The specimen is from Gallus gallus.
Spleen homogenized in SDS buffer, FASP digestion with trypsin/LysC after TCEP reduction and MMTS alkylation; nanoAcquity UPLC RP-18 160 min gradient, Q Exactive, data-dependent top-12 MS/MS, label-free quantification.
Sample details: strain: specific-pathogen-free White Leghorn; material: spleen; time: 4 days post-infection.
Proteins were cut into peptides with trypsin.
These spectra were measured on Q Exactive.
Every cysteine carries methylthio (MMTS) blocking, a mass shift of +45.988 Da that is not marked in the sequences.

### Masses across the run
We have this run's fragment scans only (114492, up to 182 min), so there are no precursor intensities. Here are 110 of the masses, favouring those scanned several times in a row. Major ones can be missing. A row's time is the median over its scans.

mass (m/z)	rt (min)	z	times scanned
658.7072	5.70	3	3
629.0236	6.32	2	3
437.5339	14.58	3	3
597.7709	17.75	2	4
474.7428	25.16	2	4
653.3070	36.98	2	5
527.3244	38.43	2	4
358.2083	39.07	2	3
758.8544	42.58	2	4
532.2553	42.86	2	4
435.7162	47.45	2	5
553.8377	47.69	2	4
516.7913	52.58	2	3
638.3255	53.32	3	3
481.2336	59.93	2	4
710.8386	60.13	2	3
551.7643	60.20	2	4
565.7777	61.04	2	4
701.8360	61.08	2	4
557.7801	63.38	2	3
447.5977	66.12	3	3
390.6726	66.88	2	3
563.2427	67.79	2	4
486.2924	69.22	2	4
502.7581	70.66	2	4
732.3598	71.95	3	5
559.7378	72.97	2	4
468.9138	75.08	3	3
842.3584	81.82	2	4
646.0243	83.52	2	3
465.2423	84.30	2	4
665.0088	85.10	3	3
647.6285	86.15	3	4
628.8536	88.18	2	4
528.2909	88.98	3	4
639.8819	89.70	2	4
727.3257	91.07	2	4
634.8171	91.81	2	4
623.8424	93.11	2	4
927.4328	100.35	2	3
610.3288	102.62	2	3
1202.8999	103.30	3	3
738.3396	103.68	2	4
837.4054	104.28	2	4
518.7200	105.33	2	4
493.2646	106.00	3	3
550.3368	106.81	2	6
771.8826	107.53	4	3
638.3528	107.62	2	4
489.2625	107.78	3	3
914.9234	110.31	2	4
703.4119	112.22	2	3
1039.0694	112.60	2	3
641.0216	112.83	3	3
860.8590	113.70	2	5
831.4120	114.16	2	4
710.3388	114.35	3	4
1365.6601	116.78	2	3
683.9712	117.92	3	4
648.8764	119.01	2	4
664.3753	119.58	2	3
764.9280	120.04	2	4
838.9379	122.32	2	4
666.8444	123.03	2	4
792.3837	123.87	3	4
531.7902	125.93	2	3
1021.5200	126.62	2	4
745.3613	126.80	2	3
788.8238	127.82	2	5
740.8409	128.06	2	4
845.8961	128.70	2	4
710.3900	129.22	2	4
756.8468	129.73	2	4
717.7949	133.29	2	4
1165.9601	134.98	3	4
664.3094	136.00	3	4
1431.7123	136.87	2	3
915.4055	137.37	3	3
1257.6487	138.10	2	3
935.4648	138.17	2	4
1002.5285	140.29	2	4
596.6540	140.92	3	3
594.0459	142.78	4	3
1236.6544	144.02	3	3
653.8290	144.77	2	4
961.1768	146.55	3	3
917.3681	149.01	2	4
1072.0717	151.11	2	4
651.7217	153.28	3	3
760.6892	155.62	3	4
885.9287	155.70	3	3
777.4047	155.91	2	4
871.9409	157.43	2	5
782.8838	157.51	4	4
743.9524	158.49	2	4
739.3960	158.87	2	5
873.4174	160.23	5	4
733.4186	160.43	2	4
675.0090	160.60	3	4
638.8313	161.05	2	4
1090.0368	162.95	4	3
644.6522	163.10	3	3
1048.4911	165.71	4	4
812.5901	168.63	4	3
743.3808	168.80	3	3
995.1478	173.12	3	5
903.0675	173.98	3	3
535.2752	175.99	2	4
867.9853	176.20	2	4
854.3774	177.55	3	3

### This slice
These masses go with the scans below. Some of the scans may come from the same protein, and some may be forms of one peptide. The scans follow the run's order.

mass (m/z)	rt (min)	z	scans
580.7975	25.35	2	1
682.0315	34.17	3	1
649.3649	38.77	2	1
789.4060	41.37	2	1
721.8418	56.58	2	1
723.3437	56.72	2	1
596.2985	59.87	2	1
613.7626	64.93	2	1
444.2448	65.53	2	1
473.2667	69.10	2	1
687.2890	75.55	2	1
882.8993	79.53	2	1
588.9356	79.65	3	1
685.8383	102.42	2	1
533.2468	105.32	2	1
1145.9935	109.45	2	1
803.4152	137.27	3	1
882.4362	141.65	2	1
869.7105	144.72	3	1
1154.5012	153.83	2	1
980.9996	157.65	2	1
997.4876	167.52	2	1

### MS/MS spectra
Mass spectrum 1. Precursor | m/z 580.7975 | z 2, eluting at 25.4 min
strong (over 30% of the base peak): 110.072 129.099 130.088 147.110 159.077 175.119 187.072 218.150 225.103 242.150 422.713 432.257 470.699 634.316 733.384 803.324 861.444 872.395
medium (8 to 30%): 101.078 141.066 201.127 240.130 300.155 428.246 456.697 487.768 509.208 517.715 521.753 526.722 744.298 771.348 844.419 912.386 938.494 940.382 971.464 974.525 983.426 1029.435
Annotated peaks: 159.08 is a2 | 175.12 is y1 | 187.07 is b2 | 300.16 is b3 | 422.71 is y7-NH3^2+ | 432.26 is y3 | 487.77 is y8^2+ | 634.32 is y5 | 733.38 is y6 | 844.42 is y7-NH3 | 861.44 is y7 | 974.53 is y8
Peptide call: GELQVSDKER
Estimated confidence: high
Source protein: Ribosome maturation protein SBDS (SBDS, Q5ZIY4)

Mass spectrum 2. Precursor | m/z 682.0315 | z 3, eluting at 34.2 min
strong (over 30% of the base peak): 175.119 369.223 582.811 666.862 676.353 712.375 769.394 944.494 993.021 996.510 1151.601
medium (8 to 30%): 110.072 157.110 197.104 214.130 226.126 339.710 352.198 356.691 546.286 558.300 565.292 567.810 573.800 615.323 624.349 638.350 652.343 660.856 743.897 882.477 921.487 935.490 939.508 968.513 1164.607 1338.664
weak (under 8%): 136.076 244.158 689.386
Annotated peaks: 157.11 is y1-H2O | 175.12 is y1 | 214.13 is internal GR | 356.69 is y8^2+ | 546.29 is b12^2+ | 558.30 is y6 | 615.32 is y7 | 638.35 is b14^2+ | 666.86 is b15^2+ | 676.35 is precursor-NH3^3+ | 689.39 is b7-NH3 | 712.38 is y8 | 743.90 is b17^2+ | 769.39 is y9 | 882.48 is y10 | 935.49 is b22^2+ | 944.49 is y22^2+ | 1338.66 is y16
Peptide call: RPGRPAAPGSGSALGPGPGSAAR
Estimated confidence: fairly high
Source protein: Regulator of chromosome condensation 2 (RCC2, A0A8V0ZE79)

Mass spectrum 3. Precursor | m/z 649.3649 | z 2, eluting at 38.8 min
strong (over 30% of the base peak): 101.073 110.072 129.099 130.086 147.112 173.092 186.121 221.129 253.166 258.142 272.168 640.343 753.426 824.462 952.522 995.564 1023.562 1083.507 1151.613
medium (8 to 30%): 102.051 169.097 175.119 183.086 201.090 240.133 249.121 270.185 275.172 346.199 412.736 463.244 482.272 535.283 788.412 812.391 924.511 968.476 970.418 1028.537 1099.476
Annotated peaks: 130.09 is y1-NH3 | 147.11 is y1 | 253.17 is b2-NH3 | 258.14 is y2-NH3 | 275.17 is y2 | 412.74 is b8^2+ | 482.27 is b4 | 640.34 is b6 | 753.43 is b7 | 824.46 is b8 | 952.52 is b9 | 995.56 is a10 | 1023.56 is b10 | 1028.54 is y10 | 1151.61 is b11
Peptide call: LRPDSALAQAQK
Estimated confidence: high
Source protein: Mitochondrial import receptor subunit TOM70 (TOMM70, F1NNH9)

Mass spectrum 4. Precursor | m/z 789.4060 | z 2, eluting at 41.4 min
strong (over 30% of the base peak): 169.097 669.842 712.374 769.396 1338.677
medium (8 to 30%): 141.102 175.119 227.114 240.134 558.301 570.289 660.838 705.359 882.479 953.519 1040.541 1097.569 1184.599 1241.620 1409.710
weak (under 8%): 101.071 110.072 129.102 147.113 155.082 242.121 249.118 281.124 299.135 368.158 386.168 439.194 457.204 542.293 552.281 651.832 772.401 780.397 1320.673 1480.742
Compared with scan 2, this peptide measures about 466.28 Da lighter. The peaks in common include scan 2's y1, y6, y8, y9, y10 and y16.
Annotated peaks: 141.10 is a2 | 155.08 is internal PG | 169.10 is b2 | 175.12 is y1 | 240.13 is b3 | 299.14 is internal PGSG | 386.17 is internal PGSGS | 457.20 is internal PGSGSA | 558.30 is y6 | 660.84 is y16-H2O^2+ | 669.84 is y16^2+ | 705.36 is y17^2+ | 712.37 is y8 | 769.40 is y9 | 780.40 is precursor-H2O^2+ | 882.48 is y10 | 953.52 is y11 | 1040.54 is y12 | 1097.57 is y13 | 1184.60 is y14 | 1241.62 is y15 | 1320.67 is y16-H2O | 1338.68 is y16 | 1409.71 is y17 | 1480.74 is y18
Peptide call: PAAPGSGSALGPGPGSAAR
Estimated confidence: high
Source protein: Regulator of chromosome condensation 2 (RCC2, A0A8V0ZE79)

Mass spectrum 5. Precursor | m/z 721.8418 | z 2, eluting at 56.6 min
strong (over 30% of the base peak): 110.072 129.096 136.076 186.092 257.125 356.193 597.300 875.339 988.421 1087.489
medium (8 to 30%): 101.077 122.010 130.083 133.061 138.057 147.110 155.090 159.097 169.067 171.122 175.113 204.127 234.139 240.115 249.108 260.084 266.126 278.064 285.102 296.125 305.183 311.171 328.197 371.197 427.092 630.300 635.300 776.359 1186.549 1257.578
Annotated peaks: 110.07 is imm(H) | 257.13 is b3 | 328.20 is a4 | 356.19 is b4 | 597.30 is y5 | 875.34 is y7 | 988.42 is y8 | 1087.49 is y9 | 1186.55 is y10
Peptide call: GQAVVICEPEHSK
Estimated confidence: high
Source protein: Regulator of chromosome condensation 2 (RCC2, A0A8V0ZE79)

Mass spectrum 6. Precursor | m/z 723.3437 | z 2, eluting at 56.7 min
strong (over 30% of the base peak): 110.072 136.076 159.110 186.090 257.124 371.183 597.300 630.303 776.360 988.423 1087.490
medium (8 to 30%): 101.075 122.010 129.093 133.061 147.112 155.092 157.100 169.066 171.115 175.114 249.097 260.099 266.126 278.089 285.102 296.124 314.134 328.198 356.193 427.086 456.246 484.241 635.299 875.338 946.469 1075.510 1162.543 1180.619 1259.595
Annotated peaks: 110.07 is imm(H) | 147.11 is y1 | 186.09 is b2 | 257.12 is b3 | 328.20 is a4 | 356.19 is b4 | 597.30 is y5 | 875.34 is y7 | 988.42 is y8 | 1087.49 is y9
Peptide call: GQAVVICEPEHSK selected as M+3
Estimated confidence: fairly high
Source protein: Regulator of chromosome condensation 2 (RCC2, A0A8V0ZE79)
Likely interfering peptide: SVPSEGLPQSDAMK (2+), giving 776.36 is y7 | 946.47 is y9 | 1075.51 is y10 | 1162.54 is y11 | 1259.60 is y12

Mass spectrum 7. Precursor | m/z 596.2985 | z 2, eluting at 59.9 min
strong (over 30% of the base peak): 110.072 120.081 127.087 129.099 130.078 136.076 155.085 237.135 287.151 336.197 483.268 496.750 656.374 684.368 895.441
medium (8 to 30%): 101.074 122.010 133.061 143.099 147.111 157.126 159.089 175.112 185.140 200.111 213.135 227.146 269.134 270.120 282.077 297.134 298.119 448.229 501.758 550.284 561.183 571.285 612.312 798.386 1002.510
Annotated peaks: 159.09 is imm(W) | 448.23 is y8^2+ | 483.27 is y5 | 496.75 is y9^2+ | 612.31 is y6 | 798.39 is y7 | 895.44 is y8
Peptide call: AAGPPWEPGPGR
Estimated confidence: fairly high
Source protein: a variant or close relative of Regulator of chromosome condensation 2 (RCC2, A0A8V0ZE79)

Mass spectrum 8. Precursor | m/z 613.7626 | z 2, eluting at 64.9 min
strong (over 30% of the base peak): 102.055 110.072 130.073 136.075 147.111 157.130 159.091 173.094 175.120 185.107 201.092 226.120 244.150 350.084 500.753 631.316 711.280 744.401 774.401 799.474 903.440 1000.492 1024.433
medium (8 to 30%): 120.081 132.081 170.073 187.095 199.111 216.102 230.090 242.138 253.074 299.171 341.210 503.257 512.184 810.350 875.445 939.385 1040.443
Annotated peaks: 102.06 is imm(E) | 147.11 is y1 | 159.09 is imm(W) | 512.18 is y4 | 711.28 is y6 | 810.35 is y7 | 939.39 is y8 | 1040.44 is y9
Peptide call: WTEVAQDCTK
Estimated confidence: high
Source protein: Mitochondrial import receptor subunit TOM70 (TOMM70, F1NNH9)

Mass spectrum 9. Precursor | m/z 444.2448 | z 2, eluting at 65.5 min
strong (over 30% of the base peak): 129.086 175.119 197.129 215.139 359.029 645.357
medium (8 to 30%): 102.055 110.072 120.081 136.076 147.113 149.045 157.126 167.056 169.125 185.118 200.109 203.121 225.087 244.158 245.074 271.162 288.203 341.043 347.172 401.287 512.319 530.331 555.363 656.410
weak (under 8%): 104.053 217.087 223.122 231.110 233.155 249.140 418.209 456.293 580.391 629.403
Annotated peaks: 102.06 is a1 | 175.12 is y1 | 215.14 is a2 | 288.20 is y2 | 401.29 is y3 | 512.32 is y4-H2O | 530.33 is y4 | 645.36 is y5
Peptide call: EIDELIR
Estimated confidence: high
Source protein: Ribosome maturation protein SBDS (SBDS, Q5ZIY4)

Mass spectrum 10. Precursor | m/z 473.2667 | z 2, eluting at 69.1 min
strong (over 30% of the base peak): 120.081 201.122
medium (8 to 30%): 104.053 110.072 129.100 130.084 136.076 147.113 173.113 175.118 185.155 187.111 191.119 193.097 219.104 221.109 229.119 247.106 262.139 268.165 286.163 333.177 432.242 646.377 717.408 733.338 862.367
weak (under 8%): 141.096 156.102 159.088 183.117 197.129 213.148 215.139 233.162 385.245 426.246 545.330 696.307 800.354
Annotated peaks: 147.11 is y1 | 201.12 is a2 | 229.12 is b2 | 262.14 is y2 | 333.18 is y3 | 385.25 is internal ATIV | 432.24 is y4 | 545.33 is y5 | 646.38 is y6 | 717.41 is y7
Peptide call: DIATIVADK
Estimated confidence: high
Source protein: Ribosome maturation protein SBDS (SBDS, Q5ZIY4)

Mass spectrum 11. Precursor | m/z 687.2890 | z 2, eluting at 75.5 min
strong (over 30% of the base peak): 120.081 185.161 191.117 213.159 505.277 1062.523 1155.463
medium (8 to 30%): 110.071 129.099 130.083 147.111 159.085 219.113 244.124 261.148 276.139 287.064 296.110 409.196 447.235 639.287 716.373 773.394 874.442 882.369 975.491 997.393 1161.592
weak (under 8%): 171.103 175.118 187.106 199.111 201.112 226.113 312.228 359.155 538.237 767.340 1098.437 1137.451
Annotated peaks: 120.08 is imm(F) | 147.11 is y1 | 191.12 is a2 | 219.11 is b2 | 276.14 is b3 | 296.11 is y2 | 359.16 is internal QTE | 409.20 is y3 | 538.24 is y4 | 639.29 is y5 | 767.34 is y6 | 882.37 is y7 | 997.39 is y8 | 1098.44 is y9 | 1137.45 is y10-H2O | 1155.46 is y10
Peptide call: AFGTDDQTEICK
Estimated confidence: high
Source protein: Ribosome maturation protein SBDS (SBDS, Q5ZIY4)

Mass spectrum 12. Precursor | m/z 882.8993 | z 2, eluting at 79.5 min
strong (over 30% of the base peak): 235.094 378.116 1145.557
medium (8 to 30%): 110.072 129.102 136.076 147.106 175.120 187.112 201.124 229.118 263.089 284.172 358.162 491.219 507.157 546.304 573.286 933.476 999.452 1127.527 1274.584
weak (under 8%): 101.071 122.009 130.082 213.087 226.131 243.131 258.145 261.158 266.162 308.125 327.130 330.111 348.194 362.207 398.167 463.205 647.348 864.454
Annotated peaks: 110.07 is imm(H) | 122.01 is a1 | 129.10 is y1-H2O | 136.08 is imm(Y) | 201.12 is internal ID-CO | 213.09 is internal PD | 229.12 is internal ID | 235.09 is a2 | 263.09 is b2 | 266.16 is y2-H2O | 284.17 is y2 | 327.13 is internal PDN | 358.16 is internal DLE | 378.12 is b3 | 398.17 is internal PDNA | 546.30 is y4 | 573.29 is y10^2+ | 647.35 is y5 | 933.48 is y8 | 1145.56 is y10 | 1274.58 is y11
Peptide call: CIDLEPDNATTYVHK
Estimated confidence: high
Source protein: Mitochondrial import receptor subunit TOM70 (TOMM70, F1NNH9)

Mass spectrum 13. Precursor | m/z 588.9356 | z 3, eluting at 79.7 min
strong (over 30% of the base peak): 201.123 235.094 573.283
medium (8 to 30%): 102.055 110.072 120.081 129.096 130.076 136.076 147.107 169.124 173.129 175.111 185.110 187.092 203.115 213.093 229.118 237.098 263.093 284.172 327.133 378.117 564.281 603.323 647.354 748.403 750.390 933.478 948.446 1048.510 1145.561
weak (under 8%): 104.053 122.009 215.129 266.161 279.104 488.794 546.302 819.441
The same neutral mass as scan 12, at another charge and at about the same time. The peaks in common include that scan's b2, b3, y2, y4, y5, y8, y10 and y10^2+.
Annotated peaks: 102.06 is imm(E) | 110.07 is imm(H) | 122.01 is a1 | 136.08 is imm(Y) | 201.12 is internal ID-CO | 229.12 is internal ID | 235.09 is a2 | 263.09 is b2 | 266.16 is y2-H2O | 284.17 is y2 | 327.13 is internal PDN | 378.12 is b3 | 546.30 is y4 | 564.28 is y10-H2O^2+ | 573.28 is y10^2+ | 647.35 is y5 | 748.40 is y6 | 819.44 is y7 | 933.48 is y8 | 1048.51 is y9 | 1145.56 is y10
Peptide call: CIDLEPDNATTYVHK
Estimated confidence: high
Source protein: Mitochondrial import receptor subunit TOM70 (TOMM70, F1NNH9)

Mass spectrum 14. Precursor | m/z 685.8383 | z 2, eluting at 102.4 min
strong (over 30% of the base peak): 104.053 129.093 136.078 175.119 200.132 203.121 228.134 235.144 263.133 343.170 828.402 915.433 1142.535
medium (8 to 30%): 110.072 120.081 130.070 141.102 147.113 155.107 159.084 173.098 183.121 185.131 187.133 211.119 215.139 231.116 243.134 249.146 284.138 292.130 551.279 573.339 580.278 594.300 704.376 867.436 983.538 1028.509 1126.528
Annotated peaks: 120.08 is imm(F) | 136.08 is imm(Y) | 175.12 is y1 | 228.13 is b2 | 580.28 is y4 | 828.40 is y6 | 915.43 is y7 | 1028.51 is y8 | 1126.53 is y9-NH3
Peptide call: NLDLSTFYQNR
Estimated confidence: high
Source protein: Mitochondrial import receptor subunit TOM70 (TOMM70, F1NNH9)

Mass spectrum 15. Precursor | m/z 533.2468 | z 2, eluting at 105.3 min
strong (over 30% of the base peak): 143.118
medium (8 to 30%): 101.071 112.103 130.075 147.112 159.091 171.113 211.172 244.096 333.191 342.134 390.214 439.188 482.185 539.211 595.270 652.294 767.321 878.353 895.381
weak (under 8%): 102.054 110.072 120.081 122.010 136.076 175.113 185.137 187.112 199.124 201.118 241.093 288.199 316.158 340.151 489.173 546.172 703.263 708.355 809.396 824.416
Annotated peaks: 101.07 is imm(Q) | 143.12 is a2 | 147.11 is y1 | 159.09 is imm(W) | 171.11 is b2 | 333.19 is y2 | 390.21 is y3 | 439.19 is y7-H2O^2+ | 539.21 is y4 | 652.29 is y5 | 767.32 is y6 | 878.35 is y7-NH3 | 895.38 is y7
Peptide call: AVQDLCGWK
Estimated confidence: high
Source protein: Regulator of chromosome condensation 2 (RCC2, A0A8V0ZE79)

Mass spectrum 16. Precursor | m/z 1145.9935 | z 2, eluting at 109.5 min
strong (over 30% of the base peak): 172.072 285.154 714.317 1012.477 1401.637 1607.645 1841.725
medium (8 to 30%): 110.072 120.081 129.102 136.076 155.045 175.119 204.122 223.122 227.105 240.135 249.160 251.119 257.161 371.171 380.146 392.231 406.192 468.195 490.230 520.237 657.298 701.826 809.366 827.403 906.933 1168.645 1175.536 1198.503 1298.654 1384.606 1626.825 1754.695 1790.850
Annotated peaks: 110.07 is imm(H) | 120.08 is imm(F) | 129.10 is y1-H2O | 136.08 is imm(Y) | 155.05 is b2-NH3 | 172.07 is b2 | 257.16 is a3 | 285.15 is b3 | 406.19 is y4 | 520.24 is y5 | 657.30 is y6 | 714.32 is y7 | 827.40 is y8 | 1012.48 is y10 | 1175.54 is y11 | 1384.61 is y13-NH3 | 1401.64 is y13 | 1607.65 is y15 | 1754.70 is y16 | 1841.73 is y17
Peptide call: GNLYSFGCPEYGQLGHNSDGK selected as M+2
Estimated confidence: high
Source protein: Regulator of chromosome condensation 2 (RCC2, A0A8V0ZE79)

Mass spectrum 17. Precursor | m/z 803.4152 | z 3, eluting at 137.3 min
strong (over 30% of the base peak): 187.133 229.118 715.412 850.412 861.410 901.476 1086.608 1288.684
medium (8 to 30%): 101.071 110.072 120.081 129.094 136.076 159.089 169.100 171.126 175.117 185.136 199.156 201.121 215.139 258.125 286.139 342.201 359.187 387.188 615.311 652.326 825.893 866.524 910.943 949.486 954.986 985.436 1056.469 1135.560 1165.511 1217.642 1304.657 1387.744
Annotated peaks: 101.07 is imm(Q) | 110.07 is imm(H) | 136.08 is imm(Y) | 175.12 is y1 | 215.14 is b2 | 286.14 is internal LDG | 387.19 is b4 | 866.52 is y8 | 954.99 is y17^2+ | 1086.61 is y10 | 1217.64 is y11 | 1288.68 is y12 | 1387.74 is y13
Peptide call: TLDGIYTEQVAMGYAHSLVIAR
Estimated confidence: fairly high
Source protein: Regulator of chromosome condensation 2 (RCC2, A0A8V0ZE79)

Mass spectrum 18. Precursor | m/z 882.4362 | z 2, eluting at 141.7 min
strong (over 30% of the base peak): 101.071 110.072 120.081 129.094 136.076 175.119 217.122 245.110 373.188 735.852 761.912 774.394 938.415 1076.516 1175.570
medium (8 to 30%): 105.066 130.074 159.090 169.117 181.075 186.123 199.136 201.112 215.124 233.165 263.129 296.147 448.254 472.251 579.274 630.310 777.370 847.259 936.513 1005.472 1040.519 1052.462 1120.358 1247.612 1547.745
Annotated peaks: none made
Peptide call: unassigned

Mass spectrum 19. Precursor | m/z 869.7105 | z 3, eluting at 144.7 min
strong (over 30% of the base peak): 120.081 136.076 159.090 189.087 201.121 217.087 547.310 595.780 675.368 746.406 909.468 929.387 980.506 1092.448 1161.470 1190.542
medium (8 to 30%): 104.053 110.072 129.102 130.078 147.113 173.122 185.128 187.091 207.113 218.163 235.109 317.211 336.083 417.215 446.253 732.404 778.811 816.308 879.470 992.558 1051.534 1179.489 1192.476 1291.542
Annotated peaks: 104.05 is imm(M) | 110.07 is imm(H) | 129.10 is y1-H2O | 136.08 is imm(Y) | 147.11 is y1 | 189.09 is a2 | 201.12 is y2-NH3 | 207.11 is internal AY-CO | 235.11 is internal AY | 547.31 is y5 | 675.37 is y6 | 746.41 is y7 | 816.31 is b7 | 909.47 is y8 | 929.39 is b8 | 980.51 is y9 | 1051.53 is y10 | 1092.45 is b9 | 1161.47 is b10-H2O | 1179.49 is b10
Peptide call: SEMEMAHLYSLCDAAYAQTEVAK
Estimated confidence: high
Source protein: Mitochondrial import receptor subunit TOM70 (TOMM70, F1NNH9)

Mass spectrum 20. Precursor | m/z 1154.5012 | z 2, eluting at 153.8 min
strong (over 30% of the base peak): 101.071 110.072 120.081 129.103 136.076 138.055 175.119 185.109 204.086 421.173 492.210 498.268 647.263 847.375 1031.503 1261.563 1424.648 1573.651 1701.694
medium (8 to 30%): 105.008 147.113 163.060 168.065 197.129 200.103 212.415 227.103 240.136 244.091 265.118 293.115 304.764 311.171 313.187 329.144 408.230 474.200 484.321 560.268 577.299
Annotated peaks: 101.07 is imm(Q) | 136.08 is imm(Y) | 175.12 is y1 | 200.10 is internal QA | 227.10 is internal PE | 265.12 is a2 | 293.12 is b2 | 313.19 is internal QAI | 329.14 is internal EQA | 421.17 is b3 | 474.20 is b4-H2O | 492.21 is b4 | 498.27 is y4 | 647.26 is y5 | 847.38 is y7 | 1031.50 is y9 | 1424.65 is y12 | 1573.65 is y13 | 1701.69 is y14
Peptide call: YEQAIQCYTEAISLCPPER selected as M+2
Estimated confidence: high
Source protein: Mitochondrial import receptor subunit TOM70 (TOMM70, F1NNH9)

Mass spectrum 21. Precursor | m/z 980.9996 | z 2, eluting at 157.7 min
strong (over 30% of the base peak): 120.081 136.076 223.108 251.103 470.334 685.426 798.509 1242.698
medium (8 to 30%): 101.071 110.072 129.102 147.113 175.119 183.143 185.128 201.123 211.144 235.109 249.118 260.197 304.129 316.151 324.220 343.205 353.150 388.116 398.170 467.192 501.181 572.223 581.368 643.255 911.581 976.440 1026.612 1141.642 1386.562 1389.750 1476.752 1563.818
Annotated peaks: 101.07 is imm(Q) | 120.08 is imm(F) | 129.10 is y1-H2O | 136.08 is imm(Y) | 147.11 is y1 | 201.12 is internal IS | 211.14 is internal PL | 223.11 is a2 | 235.11 is internal FS | 251.10 is b2 | 260.20 is y2 | 398.17 is b3 | 467.19 is b4-H2O | 470.33 is y4 | 581.37 is y5-NH3 | 685.43 is y6 | 798.51 is y7 | 911.58 is y8 | 1026.61 is y9 | 1141.64 is y10 | 1242.70 is y11 | 1389.75 is y12 | 1563.82 is y14
Peptide call: SYFSSFTDDIISQPLLK
Estimated confidence: high
Source protein: Mitochondrial import receptor subunit TOM70 (TOMM70, F1NNH9)

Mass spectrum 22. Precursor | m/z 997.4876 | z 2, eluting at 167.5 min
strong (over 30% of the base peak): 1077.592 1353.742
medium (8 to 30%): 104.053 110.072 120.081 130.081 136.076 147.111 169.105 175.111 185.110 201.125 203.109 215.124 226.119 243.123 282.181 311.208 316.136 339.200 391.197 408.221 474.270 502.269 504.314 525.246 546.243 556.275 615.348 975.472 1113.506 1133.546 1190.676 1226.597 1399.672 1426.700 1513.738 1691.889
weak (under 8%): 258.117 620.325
Annotated peaks: 104.05 is imm(M) | 120.08 is imm(F) | 147.11 is y1 | 391.20 is y3-H2O | 556.28 is y4 | 1113.51 is y9 | 1226.60 is y10 | 1426.70 is y12 | 1513.74 is y13
Peptide call: TTMFSSILQQETAFFDK
Estimated confidence: fairly high
Source protein: ATP-binding cassette sub-family B member 10, mitochondrial (ABCB10, A0A8V0XY06)

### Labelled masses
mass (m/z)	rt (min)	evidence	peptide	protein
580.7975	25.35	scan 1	GELQVSDKER	SBDS
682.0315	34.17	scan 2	RPGRPAAPGSGSALGPGPGSAAR	RCC2
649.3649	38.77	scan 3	LRPDSALAQAQK	TOMM70
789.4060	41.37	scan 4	PAAPGSGSALGPGPGSAAR	RCC2
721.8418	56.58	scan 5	GQAVVICEPEHSK	RCC2
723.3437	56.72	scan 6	GQAVVICEPEHSK selected as M+3	RCC2
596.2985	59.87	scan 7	AAGPPWEPGPGR	a variant or close relative of RCC2
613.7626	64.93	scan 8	WTEVAQDCTK	TOMM70
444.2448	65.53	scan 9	EIDELIR	SBDS
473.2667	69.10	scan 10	DIATIVADK	SBDS
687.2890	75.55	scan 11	AFGTDDQTEICK	SBDS
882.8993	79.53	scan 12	CIDLEPDNATTYVHK	TOMM70
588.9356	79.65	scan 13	CIDLEPDNATTYVHK	TOMM70
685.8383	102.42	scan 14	NLDLSTFYQNR	TOMM70
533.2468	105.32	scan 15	AVQDLCGWK	RCC2
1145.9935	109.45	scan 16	GNLYSFGCPEYGQLGHNSDGK selected as M+2	RCC2
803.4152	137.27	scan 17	TLDGIYTEQVAMGYAHSLVIAR	RCC2
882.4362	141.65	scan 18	unassigned	-
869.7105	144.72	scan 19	SEMEMAHLYSLCDAAYAQTEVAK	TOMM70
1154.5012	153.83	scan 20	YEQAIQCYTEAISLCPPER selected as M+2	TOMM70
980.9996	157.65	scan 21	SYFSSFTDDIISQPLLK	TOMM70
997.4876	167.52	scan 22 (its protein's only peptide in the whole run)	TTMFSSILQQETAFFDK	ABCB10 (rests on one peptide)

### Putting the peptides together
- Scans 1, 9, 10 and 11: 4 peptides of Ribosome maturation protein SBDS (SBDS, Q5ZIY4). These scans cover residues 74-85, 91-100, 110-118 and 219-225 of its 250 residues.
- Scans 2, 4, 5, 6, 7, 15, 16 and 17: 7 peptides of Regulator of chromosome condensation 2 (RCC2, A0A8V0ZE79) or of its close relatives.
- Scans 3, 8, 12, 13, 14, 19, 20 and 21: 7 peptides of Mitochondrial import receptor subunit TOM70 (TOMM70, F1NNH9). These scans cover residues 105-134, 144-153, 234-250, 405-416, 477-491 and 552-574 of its 583 residues.